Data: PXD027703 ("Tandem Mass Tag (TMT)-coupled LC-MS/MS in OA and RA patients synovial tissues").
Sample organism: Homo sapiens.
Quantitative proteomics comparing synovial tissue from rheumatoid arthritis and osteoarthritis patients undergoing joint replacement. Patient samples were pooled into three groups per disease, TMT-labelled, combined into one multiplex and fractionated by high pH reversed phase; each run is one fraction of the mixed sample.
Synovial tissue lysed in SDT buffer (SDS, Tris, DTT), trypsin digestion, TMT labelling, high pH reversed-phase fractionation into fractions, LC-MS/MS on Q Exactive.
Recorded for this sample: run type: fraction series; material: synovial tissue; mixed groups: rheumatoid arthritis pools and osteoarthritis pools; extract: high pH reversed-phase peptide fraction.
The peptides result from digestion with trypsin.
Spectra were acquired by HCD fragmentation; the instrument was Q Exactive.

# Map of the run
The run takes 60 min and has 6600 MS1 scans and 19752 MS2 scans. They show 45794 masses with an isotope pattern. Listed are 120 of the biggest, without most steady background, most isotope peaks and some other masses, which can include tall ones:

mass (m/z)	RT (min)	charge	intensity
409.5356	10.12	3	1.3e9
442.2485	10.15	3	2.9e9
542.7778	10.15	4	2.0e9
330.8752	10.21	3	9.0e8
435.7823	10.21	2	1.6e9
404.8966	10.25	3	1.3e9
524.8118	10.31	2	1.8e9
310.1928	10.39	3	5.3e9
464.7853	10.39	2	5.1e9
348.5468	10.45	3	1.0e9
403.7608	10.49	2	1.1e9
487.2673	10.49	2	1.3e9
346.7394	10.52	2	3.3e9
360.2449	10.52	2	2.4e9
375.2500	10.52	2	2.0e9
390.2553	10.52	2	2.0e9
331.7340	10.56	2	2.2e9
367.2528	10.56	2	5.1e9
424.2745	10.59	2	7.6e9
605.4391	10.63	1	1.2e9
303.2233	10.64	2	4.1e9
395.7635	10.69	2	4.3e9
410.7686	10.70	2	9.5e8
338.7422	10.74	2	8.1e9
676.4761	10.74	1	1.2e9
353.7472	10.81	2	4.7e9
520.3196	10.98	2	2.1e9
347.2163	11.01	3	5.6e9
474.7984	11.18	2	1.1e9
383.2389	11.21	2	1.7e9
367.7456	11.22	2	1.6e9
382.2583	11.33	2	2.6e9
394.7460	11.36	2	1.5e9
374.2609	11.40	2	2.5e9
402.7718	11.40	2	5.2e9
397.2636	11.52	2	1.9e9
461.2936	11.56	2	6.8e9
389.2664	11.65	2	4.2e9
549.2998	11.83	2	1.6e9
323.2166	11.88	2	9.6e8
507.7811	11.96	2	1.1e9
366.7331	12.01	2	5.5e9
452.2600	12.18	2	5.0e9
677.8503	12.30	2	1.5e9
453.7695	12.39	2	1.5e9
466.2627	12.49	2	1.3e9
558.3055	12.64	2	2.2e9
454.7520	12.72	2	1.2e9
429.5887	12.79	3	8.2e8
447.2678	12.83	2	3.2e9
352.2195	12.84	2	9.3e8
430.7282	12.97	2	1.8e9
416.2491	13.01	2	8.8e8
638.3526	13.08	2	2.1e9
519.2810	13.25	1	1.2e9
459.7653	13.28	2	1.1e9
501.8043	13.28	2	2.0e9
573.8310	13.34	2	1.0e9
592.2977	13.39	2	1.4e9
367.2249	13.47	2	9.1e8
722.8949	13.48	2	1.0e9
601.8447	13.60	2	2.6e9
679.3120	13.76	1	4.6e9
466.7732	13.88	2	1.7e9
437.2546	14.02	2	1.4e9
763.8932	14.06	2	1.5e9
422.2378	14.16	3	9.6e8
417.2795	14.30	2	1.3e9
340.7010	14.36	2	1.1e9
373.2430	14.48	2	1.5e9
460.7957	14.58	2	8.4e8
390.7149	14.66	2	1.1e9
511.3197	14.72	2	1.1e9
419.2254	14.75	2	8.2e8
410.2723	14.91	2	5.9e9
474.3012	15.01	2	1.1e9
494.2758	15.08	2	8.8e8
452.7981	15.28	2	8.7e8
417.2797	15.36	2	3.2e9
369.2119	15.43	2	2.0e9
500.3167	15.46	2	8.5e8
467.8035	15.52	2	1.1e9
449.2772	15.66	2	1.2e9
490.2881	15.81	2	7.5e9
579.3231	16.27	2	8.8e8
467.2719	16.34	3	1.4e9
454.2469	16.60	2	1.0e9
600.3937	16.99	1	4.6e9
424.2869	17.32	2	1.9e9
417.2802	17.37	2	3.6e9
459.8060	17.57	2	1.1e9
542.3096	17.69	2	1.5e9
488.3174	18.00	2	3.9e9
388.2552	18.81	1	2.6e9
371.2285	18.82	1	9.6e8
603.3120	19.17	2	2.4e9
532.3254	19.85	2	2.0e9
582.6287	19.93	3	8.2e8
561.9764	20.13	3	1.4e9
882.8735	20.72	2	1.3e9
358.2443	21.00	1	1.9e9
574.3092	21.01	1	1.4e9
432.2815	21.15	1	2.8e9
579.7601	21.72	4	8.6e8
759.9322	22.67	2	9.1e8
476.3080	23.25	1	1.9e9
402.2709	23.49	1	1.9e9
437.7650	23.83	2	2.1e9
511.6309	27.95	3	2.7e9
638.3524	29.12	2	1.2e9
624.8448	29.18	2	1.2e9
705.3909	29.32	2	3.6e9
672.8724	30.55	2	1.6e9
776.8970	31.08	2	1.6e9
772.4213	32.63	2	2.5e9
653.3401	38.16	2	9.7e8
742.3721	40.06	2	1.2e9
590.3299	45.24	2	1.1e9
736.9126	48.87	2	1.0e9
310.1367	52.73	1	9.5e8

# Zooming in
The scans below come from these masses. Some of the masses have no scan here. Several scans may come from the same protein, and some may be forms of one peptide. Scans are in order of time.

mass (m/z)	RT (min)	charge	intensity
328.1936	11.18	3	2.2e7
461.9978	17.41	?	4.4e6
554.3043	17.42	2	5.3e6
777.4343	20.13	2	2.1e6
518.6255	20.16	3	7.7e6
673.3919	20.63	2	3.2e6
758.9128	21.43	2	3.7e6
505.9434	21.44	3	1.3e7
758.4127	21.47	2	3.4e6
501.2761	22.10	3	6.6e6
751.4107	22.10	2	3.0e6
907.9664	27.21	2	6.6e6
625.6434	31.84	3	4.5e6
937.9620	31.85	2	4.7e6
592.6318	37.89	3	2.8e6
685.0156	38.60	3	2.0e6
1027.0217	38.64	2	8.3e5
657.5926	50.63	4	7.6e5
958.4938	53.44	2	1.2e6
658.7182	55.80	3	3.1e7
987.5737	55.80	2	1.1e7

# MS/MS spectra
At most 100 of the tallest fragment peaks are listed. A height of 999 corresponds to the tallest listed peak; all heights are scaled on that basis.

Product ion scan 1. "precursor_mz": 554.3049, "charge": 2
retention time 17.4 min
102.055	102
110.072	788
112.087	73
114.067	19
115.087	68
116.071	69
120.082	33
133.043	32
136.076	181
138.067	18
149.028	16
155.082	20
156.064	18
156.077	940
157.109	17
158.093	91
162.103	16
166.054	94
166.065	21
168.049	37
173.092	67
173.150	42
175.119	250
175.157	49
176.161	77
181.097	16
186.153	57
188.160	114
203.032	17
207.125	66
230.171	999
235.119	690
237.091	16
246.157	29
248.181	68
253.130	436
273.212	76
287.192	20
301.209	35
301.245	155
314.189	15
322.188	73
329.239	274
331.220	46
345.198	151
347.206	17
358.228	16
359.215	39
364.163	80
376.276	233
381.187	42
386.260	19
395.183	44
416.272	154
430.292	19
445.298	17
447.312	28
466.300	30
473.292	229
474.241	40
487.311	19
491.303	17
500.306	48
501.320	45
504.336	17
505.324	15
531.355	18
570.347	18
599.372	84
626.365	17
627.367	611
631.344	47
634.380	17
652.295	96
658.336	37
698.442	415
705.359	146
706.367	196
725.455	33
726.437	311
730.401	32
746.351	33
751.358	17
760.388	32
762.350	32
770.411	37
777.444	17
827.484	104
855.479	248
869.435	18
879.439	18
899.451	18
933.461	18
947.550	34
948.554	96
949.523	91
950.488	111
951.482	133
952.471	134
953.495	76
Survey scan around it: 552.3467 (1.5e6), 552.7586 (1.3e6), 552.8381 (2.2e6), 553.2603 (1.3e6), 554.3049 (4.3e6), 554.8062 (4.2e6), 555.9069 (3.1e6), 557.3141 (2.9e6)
Candidates:
* [TMT6plex]-VSGPGVEPH - 0.99
Annotated peaks:
102.06 → imm. E
110.07 → imm. H
138.07 → y1-H2O
156.08 → y1
230.17 → intact tag
235.12 → y2-H2O
253.13 → y2
301.25 → a1
329.24 → b1
364.16 → y3-H2O
381.19 → y8-H2O^2
416.27 → b2
445.30 → a3
473.29 → b3
570.35 → b4
599.37 → a5
627.37 → b5
698.44 → a6
726.44 → b6
827.48 → a7
855.48 → b7

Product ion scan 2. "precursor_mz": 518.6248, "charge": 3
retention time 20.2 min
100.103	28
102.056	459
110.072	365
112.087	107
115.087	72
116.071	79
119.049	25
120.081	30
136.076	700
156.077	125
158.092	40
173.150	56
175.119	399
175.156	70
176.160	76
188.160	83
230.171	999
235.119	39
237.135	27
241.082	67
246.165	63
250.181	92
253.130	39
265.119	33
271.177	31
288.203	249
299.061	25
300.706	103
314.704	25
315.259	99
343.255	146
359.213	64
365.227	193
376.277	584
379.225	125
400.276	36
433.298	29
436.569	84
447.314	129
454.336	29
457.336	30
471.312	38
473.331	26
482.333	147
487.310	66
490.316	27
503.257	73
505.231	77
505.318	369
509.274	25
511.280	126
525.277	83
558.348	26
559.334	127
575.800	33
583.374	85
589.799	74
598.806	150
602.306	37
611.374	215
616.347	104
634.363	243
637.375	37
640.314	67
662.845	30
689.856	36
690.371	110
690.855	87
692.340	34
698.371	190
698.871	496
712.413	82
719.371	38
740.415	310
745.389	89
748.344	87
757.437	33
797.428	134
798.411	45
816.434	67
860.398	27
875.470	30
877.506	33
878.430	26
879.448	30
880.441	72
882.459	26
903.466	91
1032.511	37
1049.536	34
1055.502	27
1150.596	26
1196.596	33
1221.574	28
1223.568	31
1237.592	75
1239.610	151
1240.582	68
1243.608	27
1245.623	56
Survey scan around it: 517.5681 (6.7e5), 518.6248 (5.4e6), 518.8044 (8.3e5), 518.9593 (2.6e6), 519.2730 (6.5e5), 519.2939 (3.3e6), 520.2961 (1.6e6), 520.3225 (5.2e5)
Candidates:
* [TMT6plex]-IREEYEEK[TMT6plex] - 0.99
Annotated peaks:
102.06 → imm. E
112.09 → imm. R-NH3
136.08 → imm. Y
230.17 → intact tag
250.18 → b2^2
314.70 → b3^2
315.26 → a1
343.26 → b1
376.28 → y1
379.23 → b4^2
482.33 → b2-NH3
487.31 → y2-H2O
505.32 → y2
525.28 → b6^2
589.80 → b7^2
611.37 → b3-NH3
616.35 → y3-H2O
634.36 → y3
740.42 → b4-NH3
757.44 → b4
797.43 → y4
1032.51 → b6-NH3
1049.54 → b6
1055.50 → y6

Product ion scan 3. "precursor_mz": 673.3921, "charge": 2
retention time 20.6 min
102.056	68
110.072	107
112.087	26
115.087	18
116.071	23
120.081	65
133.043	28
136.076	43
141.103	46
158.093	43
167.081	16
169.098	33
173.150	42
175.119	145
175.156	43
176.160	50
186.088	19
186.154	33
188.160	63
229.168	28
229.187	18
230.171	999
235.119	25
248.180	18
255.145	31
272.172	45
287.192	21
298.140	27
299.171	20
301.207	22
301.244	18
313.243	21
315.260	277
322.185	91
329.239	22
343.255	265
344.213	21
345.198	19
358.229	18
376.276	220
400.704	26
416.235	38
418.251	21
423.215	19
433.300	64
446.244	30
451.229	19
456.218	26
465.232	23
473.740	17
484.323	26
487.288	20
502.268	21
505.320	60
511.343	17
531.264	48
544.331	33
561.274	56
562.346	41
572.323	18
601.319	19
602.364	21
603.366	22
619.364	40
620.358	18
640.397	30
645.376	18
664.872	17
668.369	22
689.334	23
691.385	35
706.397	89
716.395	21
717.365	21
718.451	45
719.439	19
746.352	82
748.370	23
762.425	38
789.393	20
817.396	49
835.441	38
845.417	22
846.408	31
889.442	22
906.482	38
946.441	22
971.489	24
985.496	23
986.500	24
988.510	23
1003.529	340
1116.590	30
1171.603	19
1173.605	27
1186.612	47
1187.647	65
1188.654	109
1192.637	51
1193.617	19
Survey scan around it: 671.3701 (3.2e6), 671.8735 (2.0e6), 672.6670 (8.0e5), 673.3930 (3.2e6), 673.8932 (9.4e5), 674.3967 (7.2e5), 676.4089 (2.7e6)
Candidates:
* [TMT6plex]-LPAESNEK[TMT6plex] - 0.99
Annotated peaks:
102.06 → imm. E
230.17 → intact tag
298.14 → internal PAE
315.26 → a1
343.26 → b1
376.28 → y1
502.27 → y7^2
505.32 → y2
511.34 → b3
619.36 → y3
706.40 → y4
835.44 → y5
889.44 → y6-NH3
906.48 → y6
986.50 → y7-NH3
1003.53 → y7

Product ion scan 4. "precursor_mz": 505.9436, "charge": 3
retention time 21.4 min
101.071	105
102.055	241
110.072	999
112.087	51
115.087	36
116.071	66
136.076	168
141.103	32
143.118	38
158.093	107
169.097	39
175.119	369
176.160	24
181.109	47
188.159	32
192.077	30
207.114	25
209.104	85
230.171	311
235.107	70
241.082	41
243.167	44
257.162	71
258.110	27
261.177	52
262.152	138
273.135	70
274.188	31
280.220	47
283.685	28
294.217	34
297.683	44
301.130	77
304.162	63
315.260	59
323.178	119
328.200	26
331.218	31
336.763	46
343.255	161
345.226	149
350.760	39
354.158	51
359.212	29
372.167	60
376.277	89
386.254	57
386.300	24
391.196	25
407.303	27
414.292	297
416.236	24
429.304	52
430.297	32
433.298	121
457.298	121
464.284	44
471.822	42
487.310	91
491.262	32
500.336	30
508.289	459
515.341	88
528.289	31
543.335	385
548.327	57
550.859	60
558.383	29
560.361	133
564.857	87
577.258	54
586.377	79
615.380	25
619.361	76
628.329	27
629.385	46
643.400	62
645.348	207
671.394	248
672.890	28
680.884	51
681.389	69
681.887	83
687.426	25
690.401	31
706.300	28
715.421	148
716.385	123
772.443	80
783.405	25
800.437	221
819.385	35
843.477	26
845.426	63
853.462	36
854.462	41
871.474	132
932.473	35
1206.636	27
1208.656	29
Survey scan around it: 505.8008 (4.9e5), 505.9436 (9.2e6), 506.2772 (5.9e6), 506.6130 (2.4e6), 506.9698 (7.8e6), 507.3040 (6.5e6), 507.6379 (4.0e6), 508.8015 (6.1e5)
Candidates:
* [TMT6plex]-LAEQEAHYAVR - 0.99
Annotated peaks:
101.07 → imm. Q
102.06 → imm. E
110.07 → imm. H
112.09 → imm. R-NH3
136.08 → imm. Y
158.09 → y1-NH3
175.12 → y1
181.11 → internal AH-CO
207.11 → internal YA-CO
209.10 → internal AH
230.17 → intact tag
235.11 → internal YA
257.16 → y2-NH3
258.11 → internal EQ
273.14 → internal HY-CO
274.19 → y2
301.13 → internal HY
315.26 → a1
323.18 → y5^2
328.20 → y3-NH3
343.26 → b1
345.23 → y3
372.17 → internal AHY
386.30 → a2
414.29 → b2
491.26 → y4-NH3
508.29 → y4
515.34 → a3
543.34 → b3
643.40 → a4
645.35 → y5
671.39 → b4
716.39 → y6
772.44 → a5
783.41 → b5-NH3
800.44 → b5
843.48 → a6
845.43 → y7
853.46 → b6-H2O
871.47 → b6

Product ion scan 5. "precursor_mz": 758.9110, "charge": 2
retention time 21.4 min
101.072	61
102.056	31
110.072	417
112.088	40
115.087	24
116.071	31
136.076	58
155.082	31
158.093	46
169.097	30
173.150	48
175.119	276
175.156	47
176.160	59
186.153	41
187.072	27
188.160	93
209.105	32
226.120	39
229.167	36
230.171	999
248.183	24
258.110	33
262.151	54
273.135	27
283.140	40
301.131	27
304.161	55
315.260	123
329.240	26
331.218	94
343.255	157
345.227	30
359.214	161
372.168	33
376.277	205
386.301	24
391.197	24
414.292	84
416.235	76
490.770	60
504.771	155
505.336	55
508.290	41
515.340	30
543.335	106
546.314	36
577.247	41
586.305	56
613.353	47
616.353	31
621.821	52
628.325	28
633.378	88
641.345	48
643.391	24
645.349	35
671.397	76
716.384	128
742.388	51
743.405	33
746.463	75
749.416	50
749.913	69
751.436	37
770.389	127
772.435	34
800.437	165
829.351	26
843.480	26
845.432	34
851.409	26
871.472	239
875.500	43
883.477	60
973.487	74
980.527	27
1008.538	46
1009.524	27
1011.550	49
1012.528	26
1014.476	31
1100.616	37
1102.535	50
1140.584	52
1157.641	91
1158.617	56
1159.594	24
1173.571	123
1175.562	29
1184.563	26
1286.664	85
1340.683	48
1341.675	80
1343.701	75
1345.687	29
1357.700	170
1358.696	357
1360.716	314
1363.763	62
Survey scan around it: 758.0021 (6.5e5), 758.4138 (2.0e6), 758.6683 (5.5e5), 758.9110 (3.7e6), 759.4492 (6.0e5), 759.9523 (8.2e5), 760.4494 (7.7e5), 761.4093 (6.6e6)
Candidates:
* [TMT6plex]-LAEQEAHYAVR isolated at M+1 - 0.99
Annotated peaks:
101.07 → imm. Q
102.06 → imm. E
110.07 → imm. H
112.09 → imm. R-NH3
136.08 → imm. Y
158.09 → y1-NH3
175.12 → y1
230.17 → intact tag
315.26 → a1
343.26 → b1
345.23 → y3
372.17 → internal AHY
386.30 → a2
414.29 → b2
504.77 → b7^2
508.29 → y4
515.34 → a3
543.34 → b3
586.31 → b8^2
621.82 → b9^2
628.33 → y5-NH3
645.35 → y5
671.40 → b4
716.38 → y6
749.42 → p-H2O^2
749.91 → p-H2O^2 13C
800.44 → b5
843.48 → a6
845.43 → y7
871.47 → b6
973.49 → y8
1008.54 → b7
1102.54 → y9
1173.57 → y10

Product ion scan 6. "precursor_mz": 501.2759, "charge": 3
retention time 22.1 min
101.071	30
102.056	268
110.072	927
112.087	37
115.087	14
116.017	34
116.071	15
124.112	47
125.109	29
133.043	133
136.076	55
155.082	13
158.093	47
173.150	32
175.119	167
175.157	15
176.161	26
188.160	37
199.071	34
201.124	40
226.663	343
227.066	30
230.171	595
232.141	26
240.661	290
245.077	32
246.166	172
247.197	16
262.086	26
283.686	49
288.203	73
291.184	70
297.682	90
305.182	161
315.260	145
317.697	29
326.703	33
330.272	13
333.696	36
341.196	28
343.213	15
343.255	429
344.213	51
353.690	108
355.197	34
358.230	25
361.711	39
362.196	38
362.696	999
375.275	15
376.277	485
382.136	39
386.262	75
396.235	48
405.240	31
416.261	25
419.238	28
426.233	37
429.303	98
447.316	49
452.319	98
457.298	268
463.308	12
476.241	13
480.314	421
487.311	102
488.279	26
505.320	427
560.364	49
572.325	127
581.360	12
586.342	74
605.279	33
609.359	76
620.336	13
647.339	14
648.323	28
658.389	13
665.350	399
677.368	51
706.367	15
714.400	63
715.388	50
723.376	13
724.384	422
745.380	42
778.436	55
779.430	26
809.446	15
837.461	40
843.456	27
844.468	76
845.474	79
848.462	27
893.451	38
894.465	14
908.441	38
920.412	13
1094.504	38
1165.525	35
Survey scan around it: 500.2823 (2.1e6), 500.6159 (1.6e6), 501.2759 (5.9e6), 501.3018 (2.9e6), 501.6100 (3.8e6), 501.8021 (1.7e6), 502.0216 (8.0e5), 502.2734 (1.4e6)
Candidates:
* [TMT6plex]-LHEDLC[Carbamidomethyl]EK[TMT6plex] - 0.99
Annotated peaks:
102.06 → imm. E
110.07 → imm. H
133.04 → imm. C(cam)
227.07 → internal ED-H2O
230.17 → intact tag
240.66 → b2^2
245.08 → internal ED
305.18 → b3^2
315.26 → a1
343.26 → b1
353.69 → b4-H2O^2
362.70 → b4^2
376.28 → y1
382.14 → internal HED
419.24 → b5^2
452.32 → a2
480.31 → b2
487.31 → y2-H2O
505.32 → y2
581.36 → a3
609.36 → b3
647.34 → y3-H2O
648.32 → y3-NH3
665.35 → y3
706.37 → b4-H2O
724.38 → b4
778.44 → y4
837.46 → b5

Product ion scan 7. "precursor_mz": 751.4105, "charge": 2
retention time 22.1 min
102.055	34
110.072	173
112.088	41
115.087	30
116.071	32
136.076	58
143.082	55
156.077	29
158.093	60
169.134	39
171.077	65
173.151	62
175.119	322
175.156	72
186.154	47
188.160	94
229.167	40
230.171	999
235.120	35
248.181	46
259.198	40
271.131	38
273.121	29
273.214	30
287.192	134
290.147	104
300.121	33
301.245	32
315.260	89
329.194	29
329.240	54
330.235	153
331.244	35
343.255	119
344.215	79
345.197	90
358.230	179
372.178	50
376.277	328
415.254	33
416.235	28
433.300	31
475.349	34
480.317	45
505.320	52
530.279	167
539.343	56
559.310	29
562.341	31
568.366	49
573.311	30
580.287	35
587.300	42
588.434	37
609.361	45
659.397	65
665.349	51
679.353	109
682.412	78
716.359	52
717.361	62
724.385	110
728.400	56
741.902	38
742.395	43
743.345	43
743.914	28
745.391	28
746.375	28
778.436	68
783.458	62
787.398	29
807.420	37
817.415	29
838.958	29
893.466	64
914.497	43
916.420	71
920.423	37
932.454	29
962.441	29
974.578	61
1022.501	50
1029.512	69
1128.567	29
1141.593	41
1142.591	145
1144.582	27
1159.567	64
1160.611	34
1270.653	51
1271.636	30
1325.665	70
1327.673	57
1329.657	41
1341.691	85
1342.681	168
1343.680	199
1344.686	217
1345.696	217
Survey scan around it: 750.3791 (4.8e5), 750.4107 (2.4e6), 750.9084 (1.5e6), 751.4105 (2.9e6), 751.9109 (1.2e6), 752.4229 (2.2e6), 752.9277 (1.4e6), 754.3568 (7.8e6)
Same neutral mass as scan 6, in a different charge state and at about the same time. The peaks in common include that scan's b1, b2, b3, b4, y1, y2, y3 and y4.
Candidates:
* [TMT6plex]-LHEDLC[Carbamidomethyl]EK[TMT6plex] - 0.99
Annotated peaks:
102.06 → imm. E
110.07 → imm. H
230.17 → intact tag
315.26 → a1
343.26 → b1
376.28 → y1
480.32 → b2
505.32 → y2
580.29 → y7^2
609.36 → b3
665.35 → y3
724.39 → b4
778.44 → y4
893.47 → y5
1022.50 → y6
1159.57 → y7

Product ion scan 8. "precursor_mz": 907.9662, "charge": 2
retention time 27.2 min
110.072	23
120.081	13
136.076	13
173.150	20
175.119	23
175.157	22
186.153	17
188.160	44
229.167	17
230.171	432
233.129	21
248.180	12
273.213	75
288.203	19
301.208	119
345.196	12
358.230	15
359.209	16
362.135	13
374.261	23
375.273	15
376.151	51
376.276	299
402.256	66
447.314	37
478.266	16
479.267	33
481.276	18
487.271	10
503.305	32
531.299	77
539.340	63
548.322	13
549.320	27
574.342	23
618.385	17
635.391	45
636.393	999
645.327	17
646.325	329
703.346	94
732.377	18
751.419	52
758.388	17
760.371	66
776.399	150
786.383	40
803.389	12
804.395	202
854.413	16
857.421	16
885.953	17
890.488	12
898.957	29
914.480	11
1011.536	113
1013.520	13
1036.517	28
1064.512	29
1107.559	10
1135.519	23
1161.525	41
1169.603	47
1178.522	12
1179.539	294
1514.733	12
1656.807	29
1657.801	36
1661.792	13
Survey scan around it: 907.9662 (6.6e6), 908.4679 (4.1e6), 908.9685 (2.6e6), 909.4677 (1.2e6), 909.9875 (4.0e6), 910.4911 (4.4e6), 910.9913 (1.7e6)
Candidates:
* [TMT6plex]-ATEDGTPYDPYK[TMT6plex] - 0.99
Annotated peaks:
136.08 → imm. Y
230.17 → intact tag
273.21 → a1
301.21 → b1
374.26 → a2
376.15 → internal PYD
376.28 → y1
402.26 → b2
503.31 → a3
531.30 → b3
539.34 → y2
618.39 → y3-H2O
636.39 → y3
646.33 → b4
703.35 → b5
751.42 → y4
776.40 → a6
786.38 → b6-H2O
804.40 → b6
898.96 → p-H2O^2
914.48 → y5
1011.54 → y6
1036.52 → a8
1064.51 → b8
1161.53 → b9-H2O
1169.60 → y8
1179.54 → b9
1514.73 → y11

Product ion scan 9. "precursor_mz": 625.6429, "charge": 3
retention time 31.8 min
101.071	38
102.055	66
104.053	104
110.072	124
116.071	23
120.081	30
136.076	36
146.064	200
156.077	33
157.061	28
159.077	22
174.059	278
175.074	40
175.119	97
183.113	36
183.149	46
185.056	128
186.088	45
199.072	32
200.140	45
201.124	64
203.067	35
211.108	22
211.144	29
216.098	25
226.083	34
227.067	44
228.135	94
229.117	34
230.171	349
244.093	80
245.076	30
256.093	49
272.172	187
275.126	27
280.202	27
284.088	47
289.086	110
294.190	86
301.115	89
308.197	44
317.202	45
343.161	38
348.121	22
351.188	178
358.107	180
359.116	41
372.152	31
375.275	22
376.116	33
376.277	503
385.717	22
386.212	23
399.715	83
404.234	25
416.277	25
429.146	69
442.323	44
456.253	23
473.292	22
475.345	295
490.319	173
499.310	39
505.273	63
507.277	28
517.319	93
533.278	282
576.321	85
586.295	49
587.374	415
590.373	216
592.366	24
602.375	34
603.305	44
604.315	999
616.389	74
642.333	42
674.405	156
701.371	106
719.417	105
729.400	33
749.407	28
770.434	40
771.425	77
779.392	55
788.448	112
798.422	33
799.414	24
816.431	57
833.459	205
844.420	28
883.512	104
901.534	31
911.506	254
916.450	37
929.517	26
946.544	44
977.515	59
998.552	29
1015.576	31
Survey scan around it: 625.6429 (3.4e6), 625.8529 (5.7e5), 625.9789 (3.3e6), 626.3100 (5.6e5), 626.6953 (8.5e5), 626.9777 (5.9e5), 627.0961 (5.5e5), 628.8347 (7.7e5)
Candidates:
* [Acetyl]-MDSAGQDINLNSPNK[TMT6plex] - 0.99
Annotated peaks:
101.07 → imm. Q
104.05 → imm. M
146.06 → a1
174.06 → b1
216.10 → internal SAG
230.17 → intact tag
289.09 → b2
294.19 → y3^2
301.12 → internal GQD
343.16 → internal DIN
348.12 → a3
358.11 → b3-H2O
372.15 → internal AGQD
376.12 → b3
376.28 → y1
386.21 → y5-NH3^2
429.15 → b4-H2O
473.29 → y2-NH3
490.32 → y2
587.37 → y3
674.41 → y4
770.43 → y5-H2O
771.43 → y5-NH3
788.45 → y5
901.53 → y6
998.55 → y7-NH3
1015.58 → y7

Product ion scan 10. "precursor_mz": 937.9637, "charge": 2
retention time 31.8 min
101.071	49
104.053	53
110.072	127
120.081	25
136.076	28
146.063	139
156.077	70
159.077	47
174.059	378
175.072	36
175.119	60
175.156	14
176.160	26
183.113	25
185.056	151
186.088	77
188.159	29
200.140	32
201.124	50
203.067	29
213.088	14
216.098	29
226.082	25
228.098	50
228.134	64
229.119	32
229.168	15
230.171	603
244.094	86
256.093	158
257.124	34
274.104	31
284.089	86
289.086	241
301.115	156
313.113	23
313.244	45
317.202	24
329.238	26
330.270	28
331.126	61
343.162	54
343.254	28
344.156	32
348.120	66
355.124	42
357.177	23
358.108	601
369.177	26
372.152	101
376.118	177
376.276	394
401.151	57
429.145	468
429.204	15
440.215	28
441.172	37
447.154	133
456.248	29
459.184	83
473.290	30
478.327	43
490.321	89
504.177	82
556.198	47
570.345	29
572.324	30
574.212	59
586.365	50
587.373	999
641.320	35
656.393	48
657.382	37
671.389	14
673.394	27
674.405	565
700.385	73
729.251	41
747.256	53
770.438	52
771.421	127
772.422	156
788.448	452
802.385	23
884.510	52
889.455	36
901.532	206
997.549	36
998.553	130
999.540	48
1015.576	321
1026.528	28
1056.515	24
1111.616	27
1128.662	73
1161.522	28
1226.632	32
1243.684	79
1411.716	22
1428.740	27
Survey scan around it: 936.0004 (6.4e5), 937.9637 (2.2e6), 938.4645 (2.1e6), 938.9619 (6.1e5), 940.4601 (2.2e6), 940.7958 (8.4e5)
Same neutral mass as scan 9, in a different charge state and at about the same time. Recurring here: scan 9's b3, y1, y2, y3, y4, y5, y6 and y7.
Candidates:
* [Acetyl]-MDSAGQDINLNSPNK[TMT6plex] - 0.99
Annotated peaks:
101.07 → imm. Q
104.05 → imm. M
146.06 → a1
159.08 → internal SA
174.06 → b1
175.07 → internal DS-CO
185.06 → internal DS-H2O
186.09 → internal GQ
200.14 → internal IN-CO
201.12 → internal DI-CO
203.07 → internal DS
216.10 → internal SAG
228.13 → internal IN
229.12 → internal DI
230.17 → intact tag
244.09 → internal QD
256.09 → internal DSA-H2O
257.12 → internal AGQ
274.10 → internal DSA
289.09 → b2
301.12 → internal GQD
331.13 → internal DSAG
343.16 → internal DIN
344.16 → internal SAGQ
348.12 → a3
357.18 → internal QDI
358.11 → b3-H2O
372.15 → internal AGQD
376.12 → b3
376.28 → y1
429.15 → b4-H2O
447.15 → b4
456.25 → internal DINL
473.29 → y2-NH3
490.32 → y2
504.18 → b5
570.35 → y3-NH3
587.37 → y3
656.39 → y4-H2O
657.38 → y4-NH3
674.41 → y4
729.25 → b7-H2O
747.26 → b7
770.44 → y5-H2O
771.42 → y5-NH3
788.45 → y5
884.51 → y6-NH3
901.53 → y6
998.55 → y7-NH3
1015.58 → y7
1128.66 → y8
1243.68 → y9

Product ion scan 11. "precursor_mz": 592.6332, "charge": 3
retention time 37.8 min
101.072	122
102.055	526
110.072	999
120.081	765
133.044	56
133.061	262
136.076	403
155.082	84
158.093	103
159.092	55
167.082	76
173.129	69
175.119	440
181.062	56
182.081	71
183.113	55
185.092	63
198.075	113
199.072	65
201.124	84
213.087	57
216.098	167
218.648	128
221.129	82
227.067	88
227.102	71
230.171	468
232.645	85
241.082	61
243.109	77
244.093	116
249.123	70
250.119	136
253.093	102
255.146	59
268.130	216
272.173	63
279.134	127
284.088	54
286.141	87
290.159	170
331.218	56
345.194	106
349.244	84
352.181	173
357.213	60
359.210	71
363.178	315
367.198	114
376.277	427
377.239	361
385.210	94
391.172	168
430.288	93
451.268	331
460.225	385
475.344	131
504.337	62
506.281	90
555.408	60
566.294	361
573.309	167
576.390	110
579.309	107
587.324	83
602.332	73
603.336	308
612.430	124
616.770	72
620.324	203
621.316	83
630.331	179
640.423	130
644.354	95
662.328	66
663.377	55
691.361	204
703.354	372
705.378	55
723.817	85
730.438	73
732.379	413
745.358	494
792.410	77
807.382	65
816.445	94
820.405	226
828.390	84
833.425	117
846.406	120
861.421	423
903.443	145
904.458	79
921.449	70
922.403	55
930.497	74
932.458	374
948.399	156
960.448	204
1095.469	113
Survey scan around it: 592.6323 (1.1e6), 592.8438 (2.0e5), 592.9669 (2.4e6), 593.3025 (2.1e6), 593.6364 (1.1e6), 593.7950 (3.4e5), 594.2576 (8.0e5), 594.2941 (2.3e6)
Candidates:
* [TMT6plex]-DDLGDTNLHDYLR - 0.99
Annotated peaks:
110.07 → imm. H
136.08 → imm. Y
158.09 → y1-NH3
175.12 → y1
230.17 → intact tag
286.14 → internal DLG
345.19 → b1
352.18 → y5^2
451.27 → y3
460.23 → b2
566.29 → y4
573.31 → b3
602.33 → a4
630.33 → b4
703.35 → y5
745.36 → b5
816.45 → y6
828.39 → b6-H2O
846.41 → b6
932.46 → a7
960.45 → b7

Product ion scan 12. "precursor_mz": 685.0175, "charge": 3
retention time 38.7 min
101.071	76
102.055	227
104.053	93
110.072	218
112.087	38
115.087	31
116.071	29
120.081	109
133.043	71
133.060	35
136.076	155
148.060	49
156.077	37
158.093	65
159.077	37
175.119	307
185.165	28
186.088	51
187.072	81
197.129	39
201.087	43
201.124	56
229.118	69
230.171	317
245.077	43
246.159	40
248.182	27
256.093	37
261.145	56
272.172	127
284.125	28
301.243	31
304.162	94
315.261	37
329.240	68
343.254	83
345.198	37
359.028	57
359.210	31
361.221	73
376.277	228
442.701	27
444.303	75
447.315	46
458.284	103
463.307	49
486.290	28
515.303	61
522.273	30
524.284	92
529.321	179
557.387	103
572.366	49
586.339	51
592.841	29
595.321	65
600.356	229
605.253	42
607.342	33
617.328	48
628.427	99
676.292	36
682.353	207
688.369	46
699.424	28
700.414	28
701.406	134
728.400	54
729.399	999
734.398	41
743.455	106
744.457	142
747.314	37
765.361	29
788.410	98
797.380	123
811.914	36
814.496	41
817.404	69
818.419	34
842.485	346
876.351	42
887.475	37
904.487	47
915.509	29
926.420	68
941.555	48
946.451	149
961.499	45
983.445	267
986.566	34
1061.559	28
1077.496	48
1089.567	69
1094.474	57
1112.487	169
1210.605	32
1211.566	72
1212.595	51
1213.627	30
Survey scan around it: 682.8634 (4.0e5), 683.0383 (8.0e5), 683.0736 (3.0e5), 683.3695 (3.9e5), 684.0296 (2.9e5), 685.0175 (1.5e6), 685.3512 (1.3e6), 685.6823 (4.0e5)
Candidates:
* [TMT6plex]-VEAAEIVEGEDSAYSVR - 0.99
Annotated peaks:
102.06 → imm. E
112.09 → imm. R-NH3
136.08 → imm. Y
158.09 → y1-NH3
159.08 → internal SA
175.12 → y1
187.07 → internal EG
201.09 → internal EA
201.12 → internal VE-CO
229.12 → internal VE
230.17 → intact tag
245.08 → internal ED
301.24 → a1
329.24 → b1
361.22 → y3
458.28 → b2
524.28 → y4
529.32 → b3
572.37 → a4
595.32 → y5
600.36 → b4
682.35 → y6
701.41 → a5
729.40 → b5
797.38 → y7
842.49 → b6
926.42 → y8
941.56 → b7
983.45 → y9
1094.47 → y10-H2O
1112.49 → y10
1211.57 → y11

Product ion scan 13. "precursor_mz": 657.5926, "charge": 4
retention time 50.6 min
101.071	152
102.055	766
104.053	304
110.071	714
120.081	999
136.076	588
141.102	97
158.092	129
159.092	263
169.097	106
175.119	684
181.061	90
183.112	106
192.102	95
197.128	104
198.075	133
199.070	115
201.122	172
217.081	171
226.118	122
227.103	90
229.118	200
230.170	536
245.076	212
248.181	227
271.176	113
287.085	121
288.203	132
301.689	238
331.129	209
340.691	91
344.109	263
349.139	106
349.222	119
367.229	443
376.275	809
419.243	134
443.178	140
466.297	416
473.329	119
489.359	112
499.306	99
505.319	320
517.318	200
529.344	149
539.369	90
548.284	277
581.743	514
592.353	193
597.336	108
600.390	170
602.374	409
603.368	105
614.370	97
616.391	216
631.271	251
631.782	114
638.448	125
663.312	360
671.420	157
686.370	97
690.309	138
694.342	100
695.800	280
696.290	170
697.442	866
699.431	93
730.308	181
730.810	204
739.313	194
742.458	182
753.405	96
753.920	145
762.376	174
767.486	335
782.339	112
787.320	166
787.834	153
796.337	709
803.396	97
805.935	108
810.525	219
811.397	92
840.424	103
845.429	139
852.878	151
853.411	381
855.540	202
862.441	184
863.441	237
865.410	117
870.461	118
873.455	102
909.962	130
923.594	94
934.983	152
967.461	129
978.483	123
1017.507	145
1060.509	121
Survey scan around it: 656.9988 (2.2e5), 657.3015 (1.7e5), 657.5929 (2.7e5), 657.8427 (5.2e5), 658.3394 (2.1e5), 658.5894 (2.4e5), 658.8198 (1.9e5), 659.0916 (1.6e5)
Candidates:
* [TMT6plex]-DRDNDSDDVESNLLLPAGIALR - 0.99
Annotated peaks:
102.06 → imm. E
158.09 → y1-NH3
175.12 → y1
226.12 → internal PAG
230.17 → intact tag
271.18 → y2-NH3
288.20 → y2
349.22 → y7^2
529.34 → y5
581.74 → b8^2
600.39 → y6
631.27 → b9^2
695.80 → b10^2
697.44 → y7
730.31 → b11-H2O^2
730.81 → b11-NH3^2
739.31 → b11^2
787.32 → b12-H2O^2
787.83 → b12-NH3^2
796.34 → b12^2
810.53 → y8
852.88 → b13^2
923.59 → y9

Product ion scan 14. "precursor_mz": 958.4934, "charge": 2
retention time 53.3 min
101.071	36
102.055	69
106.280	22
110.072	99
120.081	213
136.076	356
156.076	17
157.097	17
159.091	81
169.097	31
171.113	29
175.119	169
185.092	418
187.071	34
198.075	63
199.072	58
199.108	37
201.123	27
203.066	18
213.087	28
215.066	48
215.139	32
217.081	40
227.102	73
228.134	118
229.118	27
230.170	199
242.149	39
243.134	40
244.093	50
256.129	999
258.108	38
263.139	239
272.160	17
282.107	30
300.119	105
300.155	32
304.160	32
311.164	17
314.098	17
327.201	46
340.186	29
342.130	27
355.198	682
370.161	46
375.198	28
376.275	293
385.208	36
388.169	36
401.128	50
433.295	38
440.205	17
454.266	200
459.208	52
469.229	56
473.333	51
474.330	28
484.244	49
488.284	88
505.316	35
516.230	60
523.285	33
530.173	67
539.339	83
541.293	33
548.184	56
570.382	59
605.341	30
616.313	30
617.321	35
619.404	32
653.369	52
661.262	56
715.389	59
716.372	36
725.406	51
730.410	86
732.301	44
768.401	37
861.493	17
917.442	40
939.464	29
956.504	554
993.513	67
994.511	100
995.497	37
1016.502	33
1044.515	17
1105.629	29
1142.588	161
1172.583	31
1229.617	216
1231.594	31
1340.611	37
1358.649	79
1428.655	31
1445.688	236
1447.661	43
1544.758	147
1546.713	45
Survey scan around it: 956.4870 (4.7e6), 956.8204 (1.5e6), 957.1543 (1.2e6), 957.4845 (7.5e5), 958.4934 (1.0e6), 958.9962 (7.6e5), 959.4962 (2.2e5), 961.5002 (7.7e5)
Candidates:
* [TMT6plex]-AAVSESWPELELAER - 0.90
Annotated peaks:
102.06 → imm. E
159.09 → imm. W
175.12 → y1
230.17 → intact tag
304.16 → y2
340.19 → internal PEL
375.20 → y3
469.23 → internal PELE
488.28 → y4
617.32 → y5
730.41 → y6
956.50 → y8
1142.59 → y9
1229.62 → y10
1358.65 → y11
1428.66 → y12-NH3
1445.69 → y12
1544.76 → y13

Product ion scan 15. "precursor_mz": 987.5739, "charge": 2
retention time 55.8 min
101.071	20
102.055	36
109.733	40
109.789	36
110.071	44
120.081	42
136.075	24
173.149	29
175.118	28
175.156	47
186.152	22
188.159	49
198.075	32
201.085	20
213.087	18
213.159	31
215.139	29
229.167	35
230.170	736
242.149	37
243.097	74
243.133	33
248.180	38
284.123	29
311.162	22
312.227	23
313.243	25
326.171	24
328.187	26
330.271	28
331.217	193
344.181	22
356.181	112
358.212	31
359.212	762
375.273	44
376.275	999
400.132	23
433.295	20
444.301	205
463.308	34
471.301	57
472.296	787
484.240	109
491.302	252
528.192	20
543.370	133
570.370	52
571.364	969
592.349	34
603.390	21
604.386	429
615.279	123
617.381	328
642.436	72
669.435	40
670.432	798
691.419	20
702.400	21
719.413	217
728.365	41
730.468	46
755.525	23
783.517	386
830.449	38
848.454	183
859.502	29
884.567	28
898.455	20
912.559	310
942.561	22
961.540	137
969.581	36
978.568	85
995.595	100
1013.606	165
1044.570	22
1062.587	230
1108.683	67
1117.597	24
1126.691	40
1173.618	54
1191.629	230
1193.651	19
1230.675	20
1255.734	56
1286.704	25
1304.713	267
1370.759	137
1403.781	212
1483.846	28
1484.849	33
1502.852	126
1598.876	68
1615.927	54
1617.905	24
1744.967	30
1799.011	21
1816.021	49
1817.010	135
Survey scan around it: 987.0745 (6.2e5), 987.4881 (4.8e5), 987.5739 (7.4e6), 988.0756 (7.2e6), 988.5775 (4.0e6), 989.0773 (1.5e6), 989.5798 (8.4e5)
Candidates:
* [TMT6plex]-EIVVLETLEDIDK[TMT6plex] - 0.99
Annotated peaks:
102.06 → imm. E
213.16 → internal IV
215.14 → internal TL
230.17 → intact tag
243.13 → internal LE
312.23 → internal IVV
326.17 → internal LET-H2O
331.22 → a1
344.18 → internal LET
359.21 → b1
376.28 → y1
444.30 → a2
472.30 → b2
491.30 → y2
543.37 → a3
571.36 → b3
604.39 → y3
642.44 → a4
670.43 → b4
702.40 → y10^2
719.41 → y4
755.53 → a5
783.52 → b5
830.45 → y5-H2O
848.45 → y5
884.57 → a6
912.56 → b6
961.54 → y6
978.57 → p-H2O^2
995.60 → b7-H2O
1013.61 → b7
1044.57 → y7-H2O
1062.59 → y7
1108.68 → b8-H2O
1126.69 → b8
1173.62 → y8-H2O
1191.63 → y8
1255.73 → b9
1286.70 → y9-H2O
1304.71 → y9
1370.76 → b10
1403.78 → y10
1483.85 → b11
1484.85 → y11-H2O
1502.85 → y11
1598.88 → b12
1615.93 → y12

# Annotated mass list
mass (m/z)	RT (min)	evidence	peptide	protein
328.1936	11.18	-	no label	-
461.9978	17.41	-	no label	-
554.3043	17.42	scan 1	[TMT6plex]-VSGPGVEPH	FLNC
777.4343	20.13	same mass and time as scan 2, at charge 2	[TMT6plex]-IREEYEEK[TMT6plex]	GIMAP4
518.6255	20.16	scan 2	[TMT6plex]-IREEYEEK[TMT6plex]	GIMAP4
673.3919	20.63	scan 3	[TMT6plex]-LPAESNEK[TMT6plex]	OSBP
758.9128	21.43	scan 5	[TMT6plex]-LAEQEAHYAVR isolated at M+1	GIMAP4
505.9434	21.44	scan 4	[TMT6plex]-LAEQEAHYAVR	GIMAP4
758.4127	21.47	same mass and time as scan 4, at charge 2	[TMT6plex]-LAEQEAHYAVR	GIMAP4
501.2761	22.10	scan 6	[TMT6plex]-LHEDLC[Carbamidomethyl]EK[TMT6plex]	LRRC47
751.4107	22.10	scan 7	[TMT6plex]-LHEDLC[Carbamidomethyl]EK[TMT6plex]	LRRC47
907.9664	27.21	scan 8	[TMT6plex]-ATEDGTPYDPYK[TMT6plex]	OSBP
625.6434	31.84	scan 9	[Acetyl]-MDSAGQDINLNSPNK[TMT6plex]	TPD52L2
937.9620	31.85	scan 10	[Acetyl]-MDSAGQDINLNSPNK[TMT6plex]	TPD52L2
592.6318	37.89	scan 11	[TMT6plex]-DDLGDTNLHDYLR	GIMAP4
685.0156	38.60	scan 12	[TMT6plex]-VEAAEIVEGEDSAYSVR	FLNC
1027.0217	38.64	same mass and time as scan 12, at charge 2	[TMT6plex]-VEAAEIVEGEDSAYSVR	FLNC
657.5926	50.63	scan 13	[TMT6plex]-DRDNDSDDVESNLLLPAGIALR	MYOF
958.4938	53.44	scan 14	[TMT6plex]-AAVSESWPELELAER	LRRC47
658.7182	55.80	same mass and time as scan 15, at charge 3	[TMT6plex]-EIVVLETLEDIDK[TMT6plex]	RCN1
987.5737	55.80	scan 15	[TMT6plex]-EIVVLETLEDIDK[TMT6plex]	RCN1

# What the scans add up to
- Scans 1 and 12: 2 peptides of Filamin-C (FLNC, Q14315). These scans cover residues 1255-1263 and 2261-2277 of its 2725 residues.
- Scans 2, 4, 5 and 11: 3 peptides of GTPase IMAP family member 4 (GIMAP4, Q9NUV9). These scans cover residues 157-169, 255-262 and 283-293 of its 329 residues.
- Scans 3 and 8: 2 peptides of Oxysterol-binding protein 1 (OSBP, P22059). These scans cover residues 247-254 and 757-768 of its 807 residues.
- Scans 6, 7 and 14: 2 peptides of Leucine-rich repeat-containing protein 47 (LRRC47, Q8N1G4). These scans cover residues 4-18 and 362-369 of its 583 residues.